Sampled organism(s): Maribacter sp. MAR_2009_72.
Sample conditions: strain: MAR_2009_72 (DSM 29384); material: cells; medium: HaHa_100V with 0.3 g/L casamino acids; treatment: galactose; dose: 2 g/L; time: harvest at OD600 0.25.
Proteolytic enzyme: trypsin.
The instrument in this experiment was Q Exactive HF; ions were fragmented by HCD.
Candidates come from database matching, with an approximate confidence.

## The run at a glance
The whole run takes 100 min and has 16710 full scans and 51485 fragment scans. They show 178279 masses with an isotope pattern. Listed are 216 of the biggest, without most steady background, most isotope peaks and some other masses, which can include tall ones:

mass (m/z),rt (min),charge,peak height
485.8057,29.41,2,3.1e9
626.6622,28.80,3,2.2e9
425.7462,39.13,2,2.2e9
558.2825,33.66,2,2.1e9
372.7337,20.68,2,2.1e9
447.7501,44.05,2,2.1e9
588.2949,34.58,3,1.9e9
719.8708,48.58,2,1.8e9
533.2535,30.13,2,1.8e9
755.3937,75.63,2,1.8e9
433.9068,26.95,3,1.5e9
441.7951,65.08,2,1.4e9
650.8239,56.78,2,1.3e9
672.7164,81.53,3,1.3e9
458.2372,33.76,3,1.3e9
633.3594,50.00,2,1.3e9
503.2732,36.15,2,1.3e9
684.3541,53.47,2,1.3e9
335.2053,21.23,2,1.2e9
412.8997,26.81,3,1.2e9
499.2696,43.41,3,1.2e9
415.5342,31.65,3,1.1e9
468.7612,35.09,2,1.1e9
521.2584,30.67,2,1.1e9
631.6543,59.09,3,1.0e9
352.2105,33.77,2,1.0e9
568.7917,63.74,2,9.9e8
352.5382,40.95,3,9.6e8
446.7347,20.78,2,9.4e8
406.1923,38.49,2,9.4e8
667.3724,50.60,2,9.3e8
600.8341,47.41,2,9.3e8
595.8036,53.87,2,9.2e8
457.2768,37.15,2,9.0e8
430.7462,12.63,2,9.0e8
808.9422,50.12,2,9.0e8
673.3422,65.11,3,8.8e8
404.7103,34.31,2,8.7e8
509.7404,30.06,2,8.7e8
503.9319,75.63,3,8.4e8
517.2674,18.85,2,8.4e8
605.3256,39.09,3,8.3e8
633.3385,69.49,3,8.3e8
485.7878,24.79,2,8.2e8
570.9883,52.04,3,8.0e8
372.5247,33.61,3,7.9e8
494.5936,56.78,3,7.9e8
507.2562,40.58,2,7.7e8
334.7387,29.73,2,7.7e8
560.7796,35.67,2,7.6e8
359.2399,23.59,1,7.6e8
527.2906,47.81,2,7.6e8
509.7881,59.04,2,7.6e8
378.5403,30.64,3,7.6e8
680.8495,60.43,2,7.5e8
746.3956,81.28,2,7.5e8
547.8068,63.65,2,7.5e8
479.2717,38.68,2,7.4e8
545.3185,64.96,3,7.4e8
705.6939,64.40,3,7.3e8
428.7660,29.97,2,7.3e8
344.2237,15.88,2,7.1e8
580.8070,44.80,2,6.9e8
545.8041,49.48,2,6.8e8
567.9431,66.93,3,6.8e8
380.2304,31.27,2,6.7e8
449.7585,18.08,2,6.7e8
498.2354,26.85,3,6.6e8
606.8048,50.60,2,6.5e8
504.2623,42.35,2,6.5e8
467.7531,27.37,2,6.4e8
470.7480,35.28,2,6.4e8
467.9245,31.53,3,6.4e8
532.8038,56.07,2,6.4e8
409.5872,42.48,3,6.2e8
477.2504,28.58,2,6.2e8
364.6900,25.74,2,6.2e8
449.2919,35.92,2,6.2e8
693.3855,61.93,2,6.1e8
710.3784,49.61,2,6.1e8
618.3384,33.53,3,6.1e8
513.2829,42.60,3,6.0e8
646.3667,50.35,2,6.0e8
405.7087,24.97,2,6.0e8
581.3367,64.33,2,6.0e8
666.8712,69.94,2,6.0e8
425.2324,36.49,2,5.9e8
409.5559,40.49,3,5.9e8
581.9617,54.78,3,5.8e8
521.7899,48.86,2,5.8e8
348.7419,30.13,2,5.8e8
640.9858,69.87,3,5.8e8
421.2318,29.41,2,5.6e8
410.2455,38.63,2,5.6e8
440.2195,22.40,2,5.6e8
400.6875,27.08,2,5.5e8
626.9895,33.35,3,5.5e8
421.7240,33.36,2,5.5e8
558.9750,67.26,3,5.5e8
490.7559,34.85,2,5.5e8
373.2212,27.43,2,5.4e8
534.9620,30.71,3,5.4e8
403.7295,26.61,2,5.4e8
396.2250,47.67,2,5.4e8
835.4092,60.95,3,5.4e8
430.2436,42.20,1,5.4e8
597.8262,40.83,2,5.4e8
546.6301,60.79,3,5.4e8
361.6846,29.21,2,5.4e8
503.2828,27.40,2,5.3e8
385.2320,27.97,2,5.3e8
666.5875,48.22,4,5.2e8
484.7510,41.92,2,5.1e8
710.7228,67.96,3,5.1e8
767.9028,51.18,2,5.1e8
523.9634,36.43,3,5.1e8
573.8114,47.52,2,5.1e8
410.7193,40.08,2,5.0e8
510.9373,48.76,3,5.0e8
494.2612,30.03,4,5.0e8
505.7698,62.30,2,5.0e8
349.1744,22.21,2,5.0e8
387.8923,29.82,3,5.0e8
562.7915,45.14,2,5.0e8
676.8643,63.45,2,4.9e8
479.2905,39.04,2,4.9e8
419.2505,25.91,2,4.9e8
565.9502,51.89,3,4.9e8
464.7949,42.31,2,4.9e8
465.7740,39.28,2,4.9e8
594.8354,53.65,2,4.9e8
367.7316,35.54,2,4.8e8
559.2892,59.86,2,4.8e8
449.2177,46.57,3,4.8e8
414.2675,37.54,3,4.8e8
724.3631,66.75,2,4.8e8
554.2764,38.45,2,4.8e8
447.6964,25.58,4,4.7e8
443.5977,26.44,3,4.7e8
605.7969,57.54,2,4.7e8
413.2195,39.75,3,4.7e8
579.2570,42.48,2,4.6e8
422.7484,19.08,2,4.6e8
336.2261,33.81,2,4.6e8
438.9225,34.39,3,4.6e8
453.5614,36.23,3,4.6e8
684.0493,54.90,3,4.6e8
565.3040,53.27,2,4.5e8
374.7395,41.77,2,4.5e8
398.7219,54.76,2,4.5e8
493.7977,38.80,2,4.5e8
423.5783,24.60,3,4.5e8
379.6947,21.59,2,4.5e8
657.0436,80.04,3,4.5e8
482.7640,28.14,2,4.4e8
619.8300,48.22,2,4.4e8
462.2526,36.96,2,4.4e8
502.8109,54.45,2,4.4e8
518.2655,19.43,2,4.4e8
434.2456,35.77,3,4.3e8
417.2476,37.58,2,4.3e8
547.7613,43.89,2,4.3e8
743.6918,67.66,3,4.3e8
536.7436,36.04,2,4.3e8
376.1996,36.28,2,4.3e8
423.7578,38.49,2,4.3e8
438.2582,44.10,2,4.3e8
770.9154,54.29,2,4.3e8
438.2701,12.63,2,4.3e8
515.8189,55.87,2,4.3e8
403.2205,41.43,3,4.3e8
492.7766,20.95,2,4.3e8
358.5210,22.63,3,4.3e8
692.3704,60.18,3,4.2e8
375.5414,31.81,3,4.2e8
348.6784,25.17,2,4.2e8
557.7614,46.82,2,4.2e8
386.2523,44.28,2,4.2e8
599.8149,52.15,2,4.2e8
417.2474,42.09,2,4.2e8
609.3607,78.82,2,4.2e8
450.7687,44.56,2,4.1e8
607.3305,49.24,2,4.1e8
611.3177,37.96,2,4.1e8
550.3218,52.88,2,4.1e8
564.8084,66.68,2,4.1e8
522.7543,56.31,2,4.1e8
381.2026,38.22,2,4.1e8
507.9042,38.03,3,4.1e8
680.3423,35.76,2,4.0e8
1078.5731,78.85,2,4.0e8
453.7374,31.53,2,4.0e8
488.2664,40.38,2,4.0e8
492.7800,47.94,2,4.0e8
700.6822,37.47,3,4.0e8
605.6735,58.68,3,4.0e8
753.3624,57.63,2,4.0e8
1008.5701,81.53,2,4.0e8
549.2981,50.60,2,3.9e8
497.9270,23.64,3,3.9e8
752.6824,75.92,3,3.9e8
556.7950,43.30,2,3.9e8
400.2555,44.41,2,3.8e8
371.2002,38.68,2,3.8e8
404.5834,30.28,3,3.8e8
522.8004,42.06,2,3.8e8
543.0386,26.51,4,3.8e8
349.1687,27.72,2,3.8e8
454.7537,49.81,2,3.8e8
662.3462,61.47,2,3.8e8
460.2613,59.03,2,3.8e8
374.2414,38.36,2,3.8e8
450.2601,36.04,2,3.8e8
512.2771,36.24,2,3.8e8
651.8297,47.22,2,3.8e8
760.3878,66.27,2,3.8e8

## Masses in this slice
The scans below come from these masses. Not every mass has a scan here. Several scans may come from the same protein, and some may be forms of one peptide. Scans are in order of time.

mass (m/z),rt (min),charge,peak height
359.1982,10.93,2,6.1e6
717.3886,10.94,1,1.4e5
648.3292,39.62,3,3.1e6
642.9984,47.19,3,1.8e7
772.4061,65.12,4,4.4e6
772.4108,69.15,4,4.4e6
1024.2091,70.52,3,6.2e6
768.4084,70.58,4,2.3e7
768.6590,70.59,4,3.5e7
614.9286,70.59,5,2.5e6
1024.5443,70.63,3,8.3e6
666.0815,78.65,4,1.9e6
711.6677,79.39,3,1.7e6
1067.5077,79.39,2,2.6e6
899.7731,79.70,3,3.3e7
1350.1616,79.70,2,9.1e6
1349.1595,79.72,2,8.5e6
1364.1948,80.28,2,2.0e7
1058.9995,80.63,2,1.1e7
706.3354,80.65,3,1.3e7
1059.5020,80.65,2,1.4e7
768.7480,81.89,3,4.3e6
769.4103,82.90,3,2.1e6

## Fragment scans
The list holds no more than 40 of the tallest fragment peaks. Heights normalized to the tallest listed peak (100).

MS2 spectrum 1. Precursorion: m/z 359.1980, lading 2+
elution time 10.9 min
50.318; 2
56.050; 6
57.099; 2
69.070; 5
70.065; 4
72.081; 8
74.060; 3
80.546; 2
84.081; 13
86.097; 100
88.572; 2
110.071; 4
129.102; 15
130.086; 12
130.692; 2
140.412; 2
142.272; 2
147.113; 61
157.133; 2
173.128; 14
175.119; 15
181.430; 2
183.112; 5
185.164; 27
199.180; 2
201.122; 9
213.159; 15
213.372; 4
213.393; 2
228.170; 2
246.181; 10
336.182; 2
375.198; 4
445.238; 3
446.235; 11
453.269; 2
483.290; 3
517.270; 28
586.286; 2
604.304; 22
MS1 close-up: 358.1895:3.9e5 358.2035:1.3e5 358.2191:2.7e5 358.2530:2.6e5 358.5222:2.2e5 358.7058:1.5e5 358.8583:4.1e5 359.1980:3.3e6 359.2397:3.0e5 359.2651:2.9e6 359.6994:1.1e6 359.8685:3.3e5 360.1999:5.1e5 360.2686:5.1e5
Peak annotations: 175.119 -> y(1) | 375.198 -> y(3) | 446.235 -> y(4) | 517.270 -> y(5) | 604.304 -> y(6) | 201.122 -> b(2) | 183.112 -> b(2)-H2O | 173.128 -> a(2) | 86.097 -> imm L/I
Likeliest peptide: ISAAAER
Certainty: almost certain, 99%

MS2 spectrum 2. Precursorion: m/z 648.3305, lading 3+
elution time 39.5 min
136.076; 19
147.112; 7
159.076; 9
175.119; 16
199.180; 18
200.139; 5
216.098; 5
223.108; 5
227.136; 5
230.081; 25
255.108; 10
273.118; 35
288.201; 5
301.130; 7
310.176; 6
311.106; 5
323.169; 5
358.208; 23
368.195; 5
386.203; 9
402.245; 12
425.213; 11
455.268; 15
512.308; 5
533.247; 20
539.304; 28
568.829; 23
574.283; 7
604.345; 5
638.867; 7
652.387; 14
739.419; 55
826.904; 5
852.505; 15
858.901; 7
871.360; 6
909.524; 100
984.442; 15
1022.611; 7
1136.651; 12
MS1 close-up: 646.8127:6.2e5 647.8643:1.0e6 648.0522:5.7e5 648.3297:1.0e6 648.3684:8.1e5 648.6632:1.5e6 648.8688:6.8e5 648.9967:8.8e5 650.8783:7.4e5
Peak annotations: 147.112 -> y(1) | 310.176 -> y(2) | 574.283 -> y(4) | 858.901 -> y(14)(2+) | 386.203 -> y(6)-NH3(2+) | 826.904 -> y(14)-CH4SO(2+) | 199.180 -> a(2) | 136.076 -> imm Y
Likeliest peptide: ILPAYHM[+15.9949]ANQTLTYYK
Certainty: highly likely, 90%

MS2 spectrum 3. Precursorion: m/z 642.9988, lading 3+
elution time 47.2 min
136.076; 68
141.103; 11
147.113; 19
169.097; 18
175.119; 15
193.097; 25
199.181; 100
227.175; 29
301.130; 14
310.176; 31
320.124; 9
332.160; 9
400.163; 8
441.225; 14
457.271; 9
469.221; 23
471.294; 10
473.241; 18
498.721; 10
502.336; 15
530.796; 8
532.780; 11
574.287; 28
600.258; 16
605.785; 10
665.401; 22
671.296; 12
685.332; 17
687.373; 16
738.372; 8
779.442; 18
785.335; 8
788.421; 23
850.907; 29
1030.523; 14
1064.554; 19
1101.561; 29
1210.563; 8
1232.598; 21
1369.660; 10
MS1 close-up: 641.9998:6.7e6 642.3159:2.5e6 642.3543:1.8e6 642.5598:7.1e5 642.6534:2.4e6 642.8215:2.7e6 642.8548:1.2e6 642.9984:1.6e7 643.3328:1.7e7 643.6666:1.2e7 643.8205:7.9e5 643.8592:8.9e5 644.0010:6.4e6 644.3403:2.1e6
Compared with scan 2, this peptide measures about 16.00 Da lighter. Recurring here: scan 2's y(1), y(2) and y(4). Shifted by that mass, divided by the ion's charge: that scan's y(14)(2+) to 850.907.
Peak annotations: 147.113 -> y(1) | 310.176 -> y(2) | 473.241 -> y(3) | 574.287 -> y(4) | 687.373 -> y(5) | 788.421 -> y(6) | 1030.523 -> y(8) | 1101.561 -> y(9) | 1232.598 -> y(10) | 1369.660 -> y(11) | 685.332 -> y(11)(2+) | 850.907 -> y(14)(2+) | 227.175 -> b(2) | 199.181 -> a(2) | 141.103 -> PA-CO internal | 169.097 -> PA internal | 301.130 -> YH internal | 332.160 -> PAY internal | 469.221 -> PAYH internal | 600.258 -> PAYHM internal | 671.296 -> PAYHMA internal | 136.076 -> imm Y
Likeliest peptide: ILPAYHMANQTLTYYK
Certainty: almost certain, 99%

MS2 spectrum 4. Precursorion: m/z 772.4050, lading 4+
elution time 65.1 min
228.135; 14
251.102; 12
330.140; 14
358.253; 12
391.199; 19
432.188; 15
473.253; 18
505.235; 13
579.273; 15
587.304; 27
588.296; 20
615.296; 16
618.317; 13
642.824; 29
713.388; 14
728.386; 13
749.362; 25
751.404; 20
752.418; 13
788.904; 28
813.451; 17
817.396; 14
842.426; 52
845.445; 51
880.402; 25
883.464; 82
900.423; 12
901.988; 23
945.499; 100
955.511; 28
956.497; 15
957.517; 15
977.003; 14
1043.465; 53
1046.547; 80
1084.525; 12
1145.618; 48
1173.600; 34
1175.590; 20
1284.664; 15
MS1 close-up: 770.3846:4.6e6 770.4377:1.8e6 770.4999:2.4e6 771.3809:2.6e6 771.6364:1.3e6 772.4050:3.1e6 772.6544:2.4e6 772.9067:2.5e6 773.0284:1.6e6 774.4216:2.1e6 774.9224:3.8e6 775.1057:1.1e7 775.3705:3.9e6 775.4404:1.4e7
Peak annotations: 945.499 -> y(9) | 473.253 -> y(9)(2+) | 1046.547 -> y(10) | 1145.618 -> y(11) | 788.904 -> y(15)(2+) | 845.445 -> y(16)(2+) | 901.988 -> y(17)(2+) | 228.135 -> b(2) | 713.388 -> b(6) | 842.426 -> b(7) | 955.511 -> b(8) | 642.824 -> b(11)(2+) | 813.451 -> y(16)-CH4SO(2+) | 330.140 -> SNQ internal
Likeliest peptide: NLKEVEEISNQIIGM[+15.9949]NLVTPQTSAEGKK
Certainty: highly likely, 90%

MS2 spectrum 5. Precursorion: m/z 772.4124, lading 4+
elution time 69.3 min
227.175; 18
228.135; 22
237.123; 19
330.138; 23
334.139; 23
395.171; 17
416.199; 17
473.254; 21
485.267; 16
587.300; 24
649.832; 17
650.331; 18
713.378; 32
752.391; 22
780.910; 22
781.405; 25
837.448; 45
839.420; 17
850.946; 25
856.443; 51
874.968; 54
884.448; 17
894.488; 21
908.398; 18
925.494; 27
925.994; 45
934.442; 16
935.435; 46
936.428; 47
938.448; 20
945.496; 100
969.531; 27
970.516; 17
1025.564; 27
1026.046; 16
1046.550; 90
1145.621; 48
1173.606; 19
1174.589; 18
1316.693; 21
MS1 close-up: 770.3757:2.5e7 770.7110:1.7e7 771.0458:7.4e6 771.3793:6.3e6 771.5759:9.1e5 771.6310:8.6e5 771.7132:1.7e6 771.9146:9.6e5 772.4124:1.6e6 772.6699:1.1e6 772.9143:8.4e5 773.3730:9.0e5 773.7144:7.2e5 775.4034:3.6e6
The same precursor as scan 4, but 4 min later. Recurring here: that scan's b(2), b(6), y(9), y(9)(2+), y(10) and y(11).
Peak annotations: 945.496 -> y(9) | 473.254 -> y(9)(2+) | 1046.550 -> y(10) | 1145.621 -> y(11) | 228.135 -> b(2) | 485.267 -> b(4) | 713.378 -> b(6)
Likeliest peptide: NLKEVEEISNQIIGM[+15.9949]NLVTPQTSAEGKK
Certainty: about even, 60%

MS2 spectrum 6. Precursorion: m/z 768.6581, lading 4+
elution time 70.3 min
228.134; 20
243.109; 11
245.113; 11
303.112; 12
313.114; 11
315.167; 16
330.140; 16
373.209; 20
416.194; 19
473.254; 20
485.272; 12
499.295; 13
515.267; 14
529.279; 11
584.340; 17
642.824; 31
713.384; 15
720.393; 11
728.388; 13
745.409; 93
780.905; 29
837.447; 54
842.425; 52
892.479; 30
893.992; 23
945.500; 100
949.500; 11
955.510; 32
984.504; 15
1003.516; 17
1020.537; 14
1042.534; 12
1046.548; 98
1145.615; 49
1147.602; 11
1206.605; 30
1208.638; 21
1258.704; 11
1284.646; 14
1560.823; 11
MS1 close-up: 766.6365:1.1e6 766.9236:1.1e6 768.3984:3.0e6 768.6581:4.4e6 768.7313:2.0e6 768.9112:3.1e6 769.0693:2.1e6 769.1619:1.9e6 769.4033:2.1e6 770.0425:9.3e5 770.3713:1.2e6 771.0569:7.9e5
Peak annotations: 720.393 -> y(7) | 945.500 -> y(9) | 473.254 -> y(9)(2+) | 1046.548 -> y(10) | 1145.615 -> y(11) | 1258.704 -> y(12) | 780.905 -> y(15)(2+) | 837.447 -> y(16)(2+) | 893.992 -> y(17)(2+) | 228.134 -> b(2) | 485.272 -> b(4) | 584.340 -> b(5) | 713.384 -> b(6) | 842.425 -> b(7) | 955.510 -> b(8) | 1042.534 -> b(9) | 1284.646 -> b(11) | 642.824 -> b(11)(2+) | 515.267 -> y(10)-NH3(2+) | 949.500 -> y(18)-NH3(2+) | 243.109 -> NQ internal | 303.112 -> GMN internal | 315.167 -> ISN internal | 330.140 -> SNQ internal | 416.194 -> IGMN internal
Likeliest peptide: NLKEVEEISNQIIGMNLVTPQTSAEGKK via the M+1 peak
Certainty: almost certain, 99%

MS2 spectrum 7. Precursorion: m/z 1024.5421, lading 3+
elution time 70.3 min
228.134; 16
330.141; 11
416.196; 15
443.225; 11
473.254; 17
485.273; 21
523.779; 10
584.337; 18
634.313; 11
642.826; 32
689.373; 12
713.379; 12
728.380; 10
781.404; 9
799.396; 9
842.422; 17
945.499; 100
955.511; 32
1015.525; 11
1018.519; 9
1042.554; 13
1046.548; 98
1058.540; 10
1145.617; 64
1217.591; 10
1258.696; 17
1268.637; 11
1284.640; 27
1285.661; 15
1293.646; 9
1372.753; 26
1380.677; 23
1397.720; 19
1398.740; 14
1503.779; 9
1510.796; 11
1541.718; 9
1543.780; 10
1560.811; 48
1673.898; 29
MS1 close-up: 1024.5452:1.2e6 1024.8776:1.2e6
Peak annotations: 945.499 -> y(9) | 473.254 -> y(9)(2+) | 1046.548 -> y(10) | 523.779 -> y(10)(2+) | 1145.617 -> y(11) | 1258.696 -> y(12) | 1372.753 -> y(13) | 1503.779 -> y(14) | 1560.811 -> y(15) | 1673.898 -> y(16) | 1058.540 -> y(20)(2+) | 228.134 -> b(2) | 485.273 -> b(4) | 584.337 -> b(5) | 713.379 -> b(6) | 842.422 -> b(7) | 955.511 -> b(8) | 1042.554 -> b(9) | 1284.640 -> b(11) | 642.826 -> b(11)(2+) | 1397.720 -> b(12) | 1510.796 -> b(13) | 1543.780 -> y(15)-NH3 | 634.313 -> b(11)-NH3(2+) | 1380.677 -> b(12)-NH3 | 1018.519 -> precursor-NH3(3+) | 330.141 -> SNQ internal | 416.196 -> IGMN internal | 443.225 -> ISNQ internal
Likeliest peptide: NLKEVEEISNQIIGMNLVTPQTSAEGKK via the M+1 peak
Certainty: almost certain, 99%

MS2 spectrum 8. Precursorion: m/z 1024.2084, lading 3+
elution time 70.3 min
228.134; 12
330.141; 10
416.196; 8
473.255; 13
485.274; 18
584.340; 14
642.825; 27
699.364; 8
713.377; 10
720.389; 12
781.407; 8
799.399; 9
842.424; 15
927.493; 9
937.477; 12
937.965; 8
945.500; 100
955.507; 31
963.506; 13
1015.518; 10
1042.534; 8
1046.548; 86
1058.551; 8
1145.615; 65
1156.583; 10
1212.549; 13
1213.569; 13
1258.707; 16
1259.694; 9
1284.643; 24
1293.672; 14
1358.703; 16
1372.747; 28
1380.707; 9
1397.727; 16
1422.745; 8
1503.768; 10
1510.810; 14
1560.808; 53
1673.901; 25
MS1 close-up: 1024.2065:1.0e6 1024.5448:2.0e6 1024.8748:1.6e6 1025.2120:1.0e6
Relative to scan 4, the neutral mass is about 15.99 Da lighter. Recurring here: scan 4's b(6), b(7), b(8), b(11)(2+), y(9), y(9)(2+), y(10) and y(11).
Peak annotations: 720.389 -> y(7) | 945.500 -> y(9) | 473.255 -> y(9)(2+) | 1046.548 -> y(10) | 1145.615 -> y(11) | 1258.707 -> y(12) | 1372.747 -> y(13) | 1503.768 -> y(14) | 1560.808 -> y(15) | 1673.901 -> y(16) | 1058.551 -> y(20)(2+) | 1293.672 -> y(24)(2+) | 228.134 -> b(2) | 485.274 -> b(4) | 584.340 -> b(5) | 713.377 -> b(6) | 842.424 -> b(7) | 955.507 -> b(8) | 1042.534 -> b(9) | 1156.583 -> b(10) | 1284.643 -> b(11) | 642.825 -> b(11)(2+) | 1397.727 -> b(12) | 699.364 -> b(12)(2+) | 1510.810 -> b(13) | 963.506 -> b(17)(2+) | 927.493 -> y(9)-H2O | 1380.707 -> b(12)-NH3 | 330.141 -> SNQ internal | 416.196 -> IGMN internal
Likeliest peptide: NLKEVEEISNQIIGMNLVTPQTSAEGKK
Certainty: almost certain, 99%

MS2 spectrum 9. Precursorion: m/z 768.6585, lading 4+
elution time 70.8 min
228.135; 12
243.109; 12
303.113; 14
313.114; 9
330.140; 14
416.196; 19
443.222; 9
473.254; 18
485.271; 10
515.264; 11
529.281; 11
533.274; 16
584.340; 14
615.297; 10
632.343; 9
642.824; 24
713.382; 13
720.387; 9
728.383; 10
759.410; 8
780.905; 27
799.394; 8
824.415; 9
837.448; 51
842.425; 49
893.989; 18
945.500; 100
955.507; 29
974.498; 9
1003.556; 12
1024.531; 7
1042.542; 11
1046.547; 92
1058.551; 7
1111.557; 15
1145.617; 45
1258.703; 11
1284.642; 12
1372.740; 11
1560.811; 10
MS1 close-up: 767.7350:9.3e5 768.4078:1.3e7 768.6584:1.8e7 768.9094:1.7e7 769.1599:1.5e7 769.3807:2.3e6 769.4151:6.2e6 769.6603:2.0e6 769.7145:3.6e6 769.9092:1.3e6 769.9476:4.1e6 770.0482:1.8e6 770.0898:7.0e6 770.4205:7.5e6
Peak annotations: 720.387 -> y(7) | 945.500 -> y(9) | 473.254 -> y(9)(2+) | 1046.547 -> y(10) | 1145.617 -> y(11) | 1258.703 -> y(12) | 1372.740 -> y(13) | 1560.811 -> y(15) | 780.905 -> y(15)(2+) | 837.448 -> y(16)(2+) | 893.989 -> y(17)(2+) | 1058.551 -> y(20)(2+) | 228.135 -> b(2) | 485.271 -> b(4) | 584.340 -> b(5) | 713.382 -> b(6) | 842.425 -> b(7) | 955.507 -> b(8) | 1042.542 -> b(9) | 1284.642 -> b(11) | 642.824 -> b(11)(2+) | 515.264 -> y(10)-NH3(2+) | 824.415 -> b(7)-H2O | 1024.531 -> b(9)-H2O | 243.109 -> NQ internal | 303.113 -> GMN internal | 330.140 -> SNQ internal | 416.196 -> IGMN internal | 443.222 -> ISNQ internal
Likeliest peptide: NLKEVEEISNQIIGMNLVTPQTSAEGKK via the M+1 peak
Certainty: almost certain, 99%

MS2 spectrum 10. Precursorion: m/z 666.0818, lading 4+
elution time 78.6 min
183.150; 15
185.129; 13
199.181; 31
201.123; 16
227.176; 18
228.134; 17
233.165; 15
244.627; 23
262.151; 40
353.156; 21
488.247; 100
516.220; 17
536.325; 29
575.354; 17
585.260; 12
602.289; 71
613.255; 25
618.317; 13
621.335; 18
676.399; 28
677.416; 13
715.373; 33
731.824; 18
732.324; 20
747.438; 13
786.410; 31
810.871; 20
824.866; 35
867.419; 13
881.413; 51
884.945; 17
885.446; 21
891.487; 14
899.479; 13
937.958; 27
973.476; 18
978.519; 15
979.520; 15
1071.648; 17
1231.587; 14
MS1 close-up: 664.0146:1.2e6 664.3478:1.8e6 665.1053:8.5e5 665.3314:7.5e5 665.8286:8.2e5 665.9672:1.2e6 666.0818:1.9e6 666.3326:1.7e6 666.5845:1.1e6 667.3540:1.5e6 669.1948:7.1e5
Peak annotations: 262.151 -> y(2) | 488.247 -> y(4) | 244.627 -> y(4)(2+) | 602.289 -> y(5) | 715.373 -> y(6) | 786.410 -> y(7) | 353.156 -> b(3) | 516.220 -> b(4) | 731.824 -> b(11)(2+) | 824.866 -> b(12)(2+) | 881.413 -> b(13)(2+) | 937.958 -> b(14)(2+) | 973.476 -> b(15)(2+) | 585.260 -> y(5)-NH3 | 185.129 -> LA internal | 199.181 -> LL-CO internal | 227.176 -> LL internal | 228.134 -> LN internal | 732.324 -> b(11)(2+)+i
Likeliest peptide: TNHYWFDLNRDWLLAINPESR via the M+1 peak
Certainty: almost certain, 99%

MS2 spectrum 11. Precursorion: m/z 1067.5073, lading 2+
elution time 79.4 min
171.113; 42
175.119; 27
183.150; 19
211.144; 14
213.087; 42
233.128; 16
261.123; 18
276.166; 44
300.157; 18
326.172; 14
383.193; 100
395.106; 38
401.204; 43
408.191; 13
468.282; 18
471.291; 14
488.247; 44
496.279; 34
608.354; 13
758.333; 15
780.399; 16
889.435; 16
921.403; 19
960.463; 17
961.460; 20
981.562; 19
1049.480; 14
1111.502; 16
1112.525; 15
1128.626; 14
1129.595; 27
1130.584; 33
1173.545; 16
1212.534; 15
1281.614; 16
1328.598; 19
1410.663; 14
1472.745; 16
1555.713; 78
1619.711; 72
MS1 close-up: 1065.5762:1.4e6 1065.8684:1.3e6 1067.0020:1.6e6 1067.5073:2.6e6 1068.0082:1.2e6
Peak annotations: 758.333 -> y(6) | 921.403 -> y(7) | 1212.534 -> y(9) | 1619.711 -> y(12) | 171.113 -> b(2) | 300.157 -> b(3) | 401.204 -> b(4) | 1555.713 -> y(12)-CH4SO | 383.193 -> b(4)-H2O | 496.279 -> b(5)-H2O | 408.191 -> PYF internal
Likeliest peptide: GIETIPYFYQYFTEM[+15.9949]SK via the M+1 peak
Certainty: almost certain, 99%

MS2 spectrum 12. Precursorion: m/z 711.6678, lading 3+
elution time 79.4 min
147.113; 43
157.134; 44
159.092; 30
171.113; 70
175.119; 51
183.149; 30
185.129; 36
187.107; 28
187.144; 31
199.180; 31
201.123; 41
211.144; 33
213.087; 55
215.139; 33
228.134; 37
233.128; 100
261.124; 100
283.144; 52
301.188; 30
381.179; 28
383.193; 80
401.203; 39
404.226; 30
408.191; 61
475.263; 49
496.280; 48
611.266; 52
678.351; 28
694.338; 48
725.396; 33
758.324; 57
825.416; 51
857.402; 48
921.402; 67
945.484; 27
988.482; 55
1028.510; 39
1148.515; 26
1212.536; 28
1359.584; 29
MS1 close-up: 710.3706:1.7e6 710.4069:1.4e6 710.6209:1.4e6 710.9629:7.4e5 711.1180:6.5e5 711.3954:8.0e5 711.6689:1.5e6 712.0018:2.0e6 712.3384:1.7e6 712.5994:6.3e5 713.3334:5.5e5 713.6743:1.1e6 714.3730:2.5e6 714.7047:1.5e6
Peak annotations: 147.113 -> y(1) | 381.179 -> y(3) | 611.266 -> y(5) | 921.402 -> y(7) | 1212.536 -> y(9) | 1359.584 -> y(10) | 171.113 -> b(2) | 401.203 -> b(4) | 694.338 -> y(6)-CH4SO | 857.402 -> y(7)-CH4SO | 383.193 -> b(4)-H2O | 496.280 -> b(5)-H2O | 408.191 -> PYF internal
Likeliest peptide: GIETIPYFYQYFTEM[+15.9949]SK
Certainty: almost certain, 99%

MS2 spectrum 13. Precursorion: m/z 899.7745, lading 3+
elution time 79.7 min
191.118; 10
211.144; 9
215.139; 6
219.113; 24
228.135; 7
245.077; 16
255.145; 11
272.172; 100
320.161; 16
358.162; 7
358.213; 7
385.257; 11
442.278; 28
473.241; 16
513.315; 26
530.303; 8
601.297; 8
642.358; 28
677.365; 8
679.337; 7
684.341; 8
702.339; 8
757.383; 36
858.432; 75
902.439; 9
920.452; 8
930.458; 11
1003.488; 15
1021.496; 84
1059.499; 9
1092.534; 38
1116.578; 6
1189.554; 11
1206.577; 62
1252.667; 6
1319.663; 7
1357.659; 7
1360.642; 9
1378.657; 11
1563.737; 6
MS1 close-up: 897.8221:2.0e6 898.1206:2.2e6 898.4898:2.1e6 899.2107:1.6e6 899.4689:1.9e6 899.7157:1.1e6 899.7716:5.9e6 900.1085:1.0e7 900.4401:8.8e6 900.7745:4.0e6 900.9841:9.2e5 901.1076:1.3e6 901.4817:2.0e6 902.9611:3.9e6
Peak annotations: 272.172 -> y(2) | 385.257 -> y(3) | 442.278 -> y(4) | 513.315 -> y(5) | 642.358 -> y(6) | 757.383 -> y(7) | 858.432 -> y(8) | 1092.534 -> y(10) | 1206.577 -> y(11) | 1319.663 -> y(12) | 1563.737 -> y(14) | 219.113 -> b(2) | 320.161 -> b(3) | 530.303 -> b(5) | 677.365 -> b(6) | 920.452 -> b(9) | 1021.496 -> b(10) | 1378.657 -> b(13) | 255.145 -> y(2)-NH3 | 1189.554 -> y(11)-NH3 | 902.439 -> b(9)-H2O | 1003.488 -> b(10)-H2O | 1116.578 -> b(11)-H2O | 1360.642 -> b(13)-H2O | 191.118 -> a(2) | 211.144 -> PI internal | 215.139 -> TL internal | 228.135 -> IN internal | 245.077 -> DE internal | 358.162 -> LDE internal | 358.213 -> PIF internal | 473.241 -> PIFD internal | 601.297 -> PIFDGA internal
Likeliest peptide: FATPIFDGATLDEINAYTDEAGIPR
Certainty: almost certain, 99%

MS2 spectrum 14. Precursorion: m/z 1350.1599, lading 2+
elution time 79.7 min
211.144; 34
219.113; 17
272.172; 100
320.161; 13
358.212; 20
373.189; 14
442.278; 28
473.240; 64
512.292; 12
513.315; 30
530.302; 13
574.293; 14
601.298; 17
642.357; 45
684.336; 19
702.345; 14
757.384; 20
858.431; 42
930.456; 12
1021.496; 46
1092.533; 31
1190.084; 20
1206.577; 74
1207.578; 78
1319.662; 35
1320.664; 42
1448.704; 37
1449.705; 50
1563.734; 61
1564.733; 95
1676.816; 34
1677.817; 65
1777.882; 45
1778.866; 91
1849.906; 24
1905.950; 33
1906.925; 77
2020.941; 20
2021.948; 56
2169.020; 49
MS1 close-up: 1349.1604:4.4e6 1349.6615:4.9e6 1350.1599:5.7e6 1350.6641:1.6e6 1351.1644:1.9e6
Peak annotations: 272.172 -> y(2) | 442.278 -> y(4) | 513.315 -> y(5) | 642.357 -> y(6) | 757.384 -> y(7) | 858.431 -> y(8) | 1092.533 -> y(10) | 1206.577 -> y(11) | 1319.662 -> y(12) | 1448.704 -> y(13) | 1563.734 -> y(14) | 2020.941 -> y(19) | 219.113 -> b(2) | 320.161 -> b(3) | 530.302 -> b(5) | 1021.496 -> b(10) | 1676.816 -> b(16) | 512.292 -> b(5)-H2O | 211.144 -> PI internal | 358.212 -> PIF internal | 473.240 -> PIFD internal | 601.298 -> PIFDGA internal | 1207.578 -> y(11)+i | 1320.664 -> y(12)+i | 1449.705 -> y(13)+i | 1564.733 -> y(14)+i | 1677.817 -> b(16)+i | 2021.948 -> y(19)+i
Likeliest peptide: FATPIFDGATLDEINAYTDEAGIPR via the M+2 peak
Certainty: almost certain, 99%

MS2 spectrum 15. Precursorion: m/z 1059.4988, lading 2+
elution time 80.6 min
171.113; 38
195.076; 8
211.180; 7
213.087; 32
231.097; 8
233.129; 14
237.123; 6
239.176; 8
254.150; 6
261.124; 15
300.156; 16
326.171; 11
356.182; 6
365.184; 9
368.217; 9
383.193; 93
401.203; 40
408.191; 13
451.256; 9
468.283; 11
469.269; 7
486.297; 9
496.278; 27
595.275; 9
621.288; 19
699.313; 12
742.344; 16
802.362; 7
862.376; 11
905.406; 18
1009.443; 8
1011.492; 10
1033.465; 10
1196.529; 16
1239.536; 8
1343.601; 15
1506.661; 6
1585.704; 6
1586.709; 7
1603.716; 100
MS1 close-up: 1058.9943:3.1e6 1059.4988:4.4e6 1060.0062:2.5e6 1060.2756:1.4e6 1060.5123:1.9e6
Peak annotations: 365.184 -> y(3) | 595.275 -> y(5) | 742.344 -> y(6) | 905.406 -> y(7) | 1033.465 -> y(8) | 1196.529 -> y(9) | 1343.601 -> y(10) | 1506.661 -> y(11) | 1603.716 -> y(12) | 802.362 -> y(12)(2+) | 171.113 -> b(2) | 300.156 -> b(3) | 401.203 -> b(4) | 1585.704 -> y(12)-H2O | 383.193 -> b(4)-H2O | 496.278 -> b(5)-H2O | 213.087 -> ET-H2O internal | 231.097 -> ET internal | 233.129 -> PY-CO internal | 261.124 -> PY internal | 408.191 -> PYF internal | 699.313 -> PYFYQ internal | 862.376 -> PYFYQY internal | 1586.709 -> y(12)-H2O+i
Likeliest peptide: GIETIPYFYQYFTEMSK via the M+1 peak
Certainty: almost certain, 99%

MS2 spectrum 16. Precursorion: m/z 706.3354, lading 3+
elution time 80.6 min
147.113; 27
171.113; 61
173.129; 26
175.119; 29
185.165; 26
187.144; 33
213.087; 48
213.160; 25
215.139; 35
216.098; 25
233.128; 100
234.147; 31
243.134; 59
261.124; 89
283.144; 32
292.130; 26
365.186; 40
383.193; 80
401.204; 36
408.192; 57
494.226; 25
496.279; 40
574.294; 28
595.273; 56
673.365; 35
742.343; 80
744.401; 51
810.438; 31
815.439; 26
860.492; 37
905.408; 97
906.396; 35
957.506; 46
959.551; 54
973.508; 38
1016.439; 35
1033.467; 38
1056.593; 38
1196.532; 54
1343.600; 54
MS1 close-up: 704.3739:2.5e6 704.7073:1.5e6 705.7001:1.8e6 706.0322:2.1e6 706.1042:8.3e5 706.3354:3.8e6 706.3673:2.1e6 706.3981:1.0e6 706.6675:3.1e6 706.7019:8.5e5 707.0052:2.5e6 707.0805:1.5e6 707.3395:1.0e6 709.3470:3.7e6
Relative to scan 12, the neutral mass is about 16.00 Da lighter. The peaks in common include scan 12's b(2), b(4) and y(1). Moved by the same mass: scan 12's y(3) to 365.186, y(5) to 595.273, y(7) to 905.408, y(9) to 1196.532, y(10) to 1343.600.
Peak annotations: 147.113 -> y(1) | 234.147 -> y(2) | 365.186 -> y(3) | 494.226 -> y(4) | 595.273 -> y(5) | 742.343 -> y(6) | 905.408 -> y(7) | 1033.467 -> y(8) | 1196.532 -> y(9) | 1343.600 -> y(10) | 171.113 -> b(2) | 401.204 -> b(4) | 1016.439 -> y(8)-NH3 | 383.193 -> b(4)-H2O | 496.279 -> b(5)-H2O | 187.144 -> TI-CO internal | 215.139 -> TI internal | 233.128 -> PY-CO internal | 243.134 -> IE internal | 261.124 -> PY internal | 292.130 -> YQ internal | 408.192 -> PYF internal
Likeliest peptide: GIETIPYFYQYFTEMSK
Certainty: almost certain, 99%

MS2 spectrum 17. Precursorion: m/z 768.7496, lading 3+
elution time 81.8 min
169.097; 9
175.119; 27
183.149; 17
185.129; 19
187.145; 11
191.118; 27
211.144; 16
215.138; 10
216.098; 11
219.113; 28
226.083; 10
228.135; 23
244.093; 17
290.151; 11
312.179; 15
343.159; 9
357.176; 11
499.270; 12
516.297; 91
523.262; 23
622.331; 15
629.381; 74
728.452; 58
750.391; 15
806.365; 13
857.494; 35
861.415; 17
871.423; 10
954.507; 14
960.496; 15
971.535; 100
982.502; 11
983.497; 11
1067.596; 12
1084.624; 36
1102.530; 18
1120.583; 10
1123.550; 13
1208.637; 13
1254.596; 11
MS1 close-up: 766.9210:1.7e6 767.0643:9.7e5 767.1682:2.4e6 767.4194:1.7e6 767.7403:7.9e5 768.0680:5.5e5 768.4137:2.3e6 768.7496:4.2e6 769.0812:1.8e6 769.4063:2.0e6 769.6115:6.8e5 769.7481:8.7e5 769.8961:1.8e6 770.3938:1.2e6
Peak annotations: 175.119 -> y(1) | 516.297 -> y(4) | 629.381 -> y(5) | 728.452 -> y(6) | 857.494 -> y(7) | 971.535 -> y(8) | 1084.624 -> y(9) | 219.113 -> b(2) | 290.151 -> b(3) | 499.270 -> y(4)-NH3 | 954.507 -> y(8)-NH3 | 1067.596 -> y(9)-NH3 | 1102.530 -> b(11)-H2O | 191.118 -> a(2) | 183.149 -> PL-CO internal | 211.144 -> PL internal | 216.098 -> TN internal | 226.083 -> NE-H2O internal | 228.135 -> IN internal | 244.093 -> NE internal | 343.159 -> NEV internal | 357.176 -> INE internal
Likeliest peptide: AFATNFNGPLSVINEVLPIMR via the M+1 peak
Certainty: highly likely, 85%

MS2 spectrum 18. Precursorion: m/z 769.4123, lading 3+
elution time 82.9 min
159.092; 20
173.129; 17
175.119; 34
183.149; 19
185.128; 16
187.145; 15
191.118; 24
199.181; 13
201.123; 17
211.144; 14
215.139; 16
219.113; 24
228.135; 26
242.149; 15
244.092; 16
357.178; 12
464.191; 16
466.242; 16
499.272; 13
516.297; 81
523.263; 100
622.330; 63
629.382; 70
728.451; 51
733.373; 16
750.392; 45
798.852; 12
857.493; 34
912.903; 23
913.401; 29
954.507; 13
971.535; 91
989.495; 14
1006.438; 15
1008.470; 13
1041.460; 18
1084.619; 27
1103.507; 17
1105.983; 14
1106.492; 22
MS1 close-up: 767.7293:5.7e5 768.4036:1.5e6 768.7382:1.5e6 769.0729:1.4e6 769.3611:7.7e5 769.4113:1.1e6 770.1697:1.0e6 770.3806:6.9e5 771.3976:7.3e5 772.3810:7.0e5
Peak annotations: 175.119 -> y(1) | 516.297 -> y(4) | 629.382 -> y(5) | 728.451 -> y(6) | 857.493 -> y(7) | 971.535 -> y(8) | 1084.619 -> y(9) | 219.113 -> b(2) | 499.272 -> y(4)-NH3 | 954.507 -> y(8)-NH3 | 191.118 -> a(2) | 173.129 -> LS-CO internal | 183.149 -> PL-CO internal | 201.123 -> LS internal | 211.144 -> PL internal | 228.135 -> IN internal | 244.092 -> NE internal | 357.178 -> INE internal
Likeliest peptide: AFATNFN[+0.9840]GPLSVINEVLPIMR via the M+2 peak
Certainty: more likely than not, 65%
Not ruled out: AFATNFNGPLSVINEVLPIMR via the M+3 peak (less likely, 15%); AFATN[+0.9840]FNGPLSVINEVLPIMR via the M+2 peak (less likely, 10%)
Deamidation and a 13C precursor both add about 1 Da.

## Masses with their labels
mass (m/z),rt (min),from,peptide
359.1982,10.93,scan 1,ISAAAER
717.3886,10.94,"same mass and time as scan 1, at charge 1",ISAAAER
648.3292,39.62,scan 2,ILPAYHM[+15.9949]ANQTLTYYK
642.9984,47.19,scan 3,ILPAYHMANQTLTYYK
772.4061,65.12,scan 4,NLKEVEEISNQIIGM[+15.9949]NLVTPQTSAEGKK
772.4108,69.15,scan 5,NLKEVEEISNQIIGM[+15.9949]NLVTPQTSAEGKK (uncertain)
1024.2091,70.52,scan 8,NLKEVEEISNQIIGMNLVTPQTSAEGKK
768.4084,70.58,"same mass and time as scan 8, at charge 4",NLKEVEEISNQIIGMNLVTPQTSAEGKK
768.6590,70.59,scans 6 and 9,NLKEVEEISNQIIGMNLVTPQTSAEGKK via the M+1 peak
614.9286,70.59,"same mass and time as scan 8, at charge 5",NLKEVEEISNQIIGMNLVTPQTSAEGKK
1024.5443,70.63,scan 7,NLKEVEEISNQIIGMNLVTPQTSAEGKK via the M+1 peak
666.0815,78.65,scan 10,TNHYWFDLNRDWLLAINPESR via the M+1 peak
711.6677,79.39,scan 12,GIETIPYFYQYFTEM[+15.9949]SK
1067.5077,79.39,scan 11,GIETIPYFYQYFTEM[+15.9949]SK via the M+1 peak
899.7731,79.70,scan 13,FATPIFDGATLDEINAYTDEAGIPR
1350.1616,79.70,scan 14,FATPIFDGATLDEINAYTDEAGIPR via the M+2 peak
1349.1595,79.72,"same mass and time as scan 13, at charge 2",FATPIFDGATLDEINAYTDEAGIPR
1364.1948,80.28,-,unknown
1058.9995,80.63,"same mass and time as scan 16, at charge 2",GIETIPYFYQYFTEMSK
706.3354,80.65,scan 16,GIETIPYFYQYFTEMSK
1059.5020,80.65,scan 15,GIETIPYFYQYFTEMSK via the M+1 peak
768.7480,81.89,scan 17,AFATNFNGPLSVINEVLPIMR via the M+1 peak
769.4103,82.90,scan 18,AFATNFN[+0.9840]GPLSVINEVLPIMR via the M+2 peak (uncertain)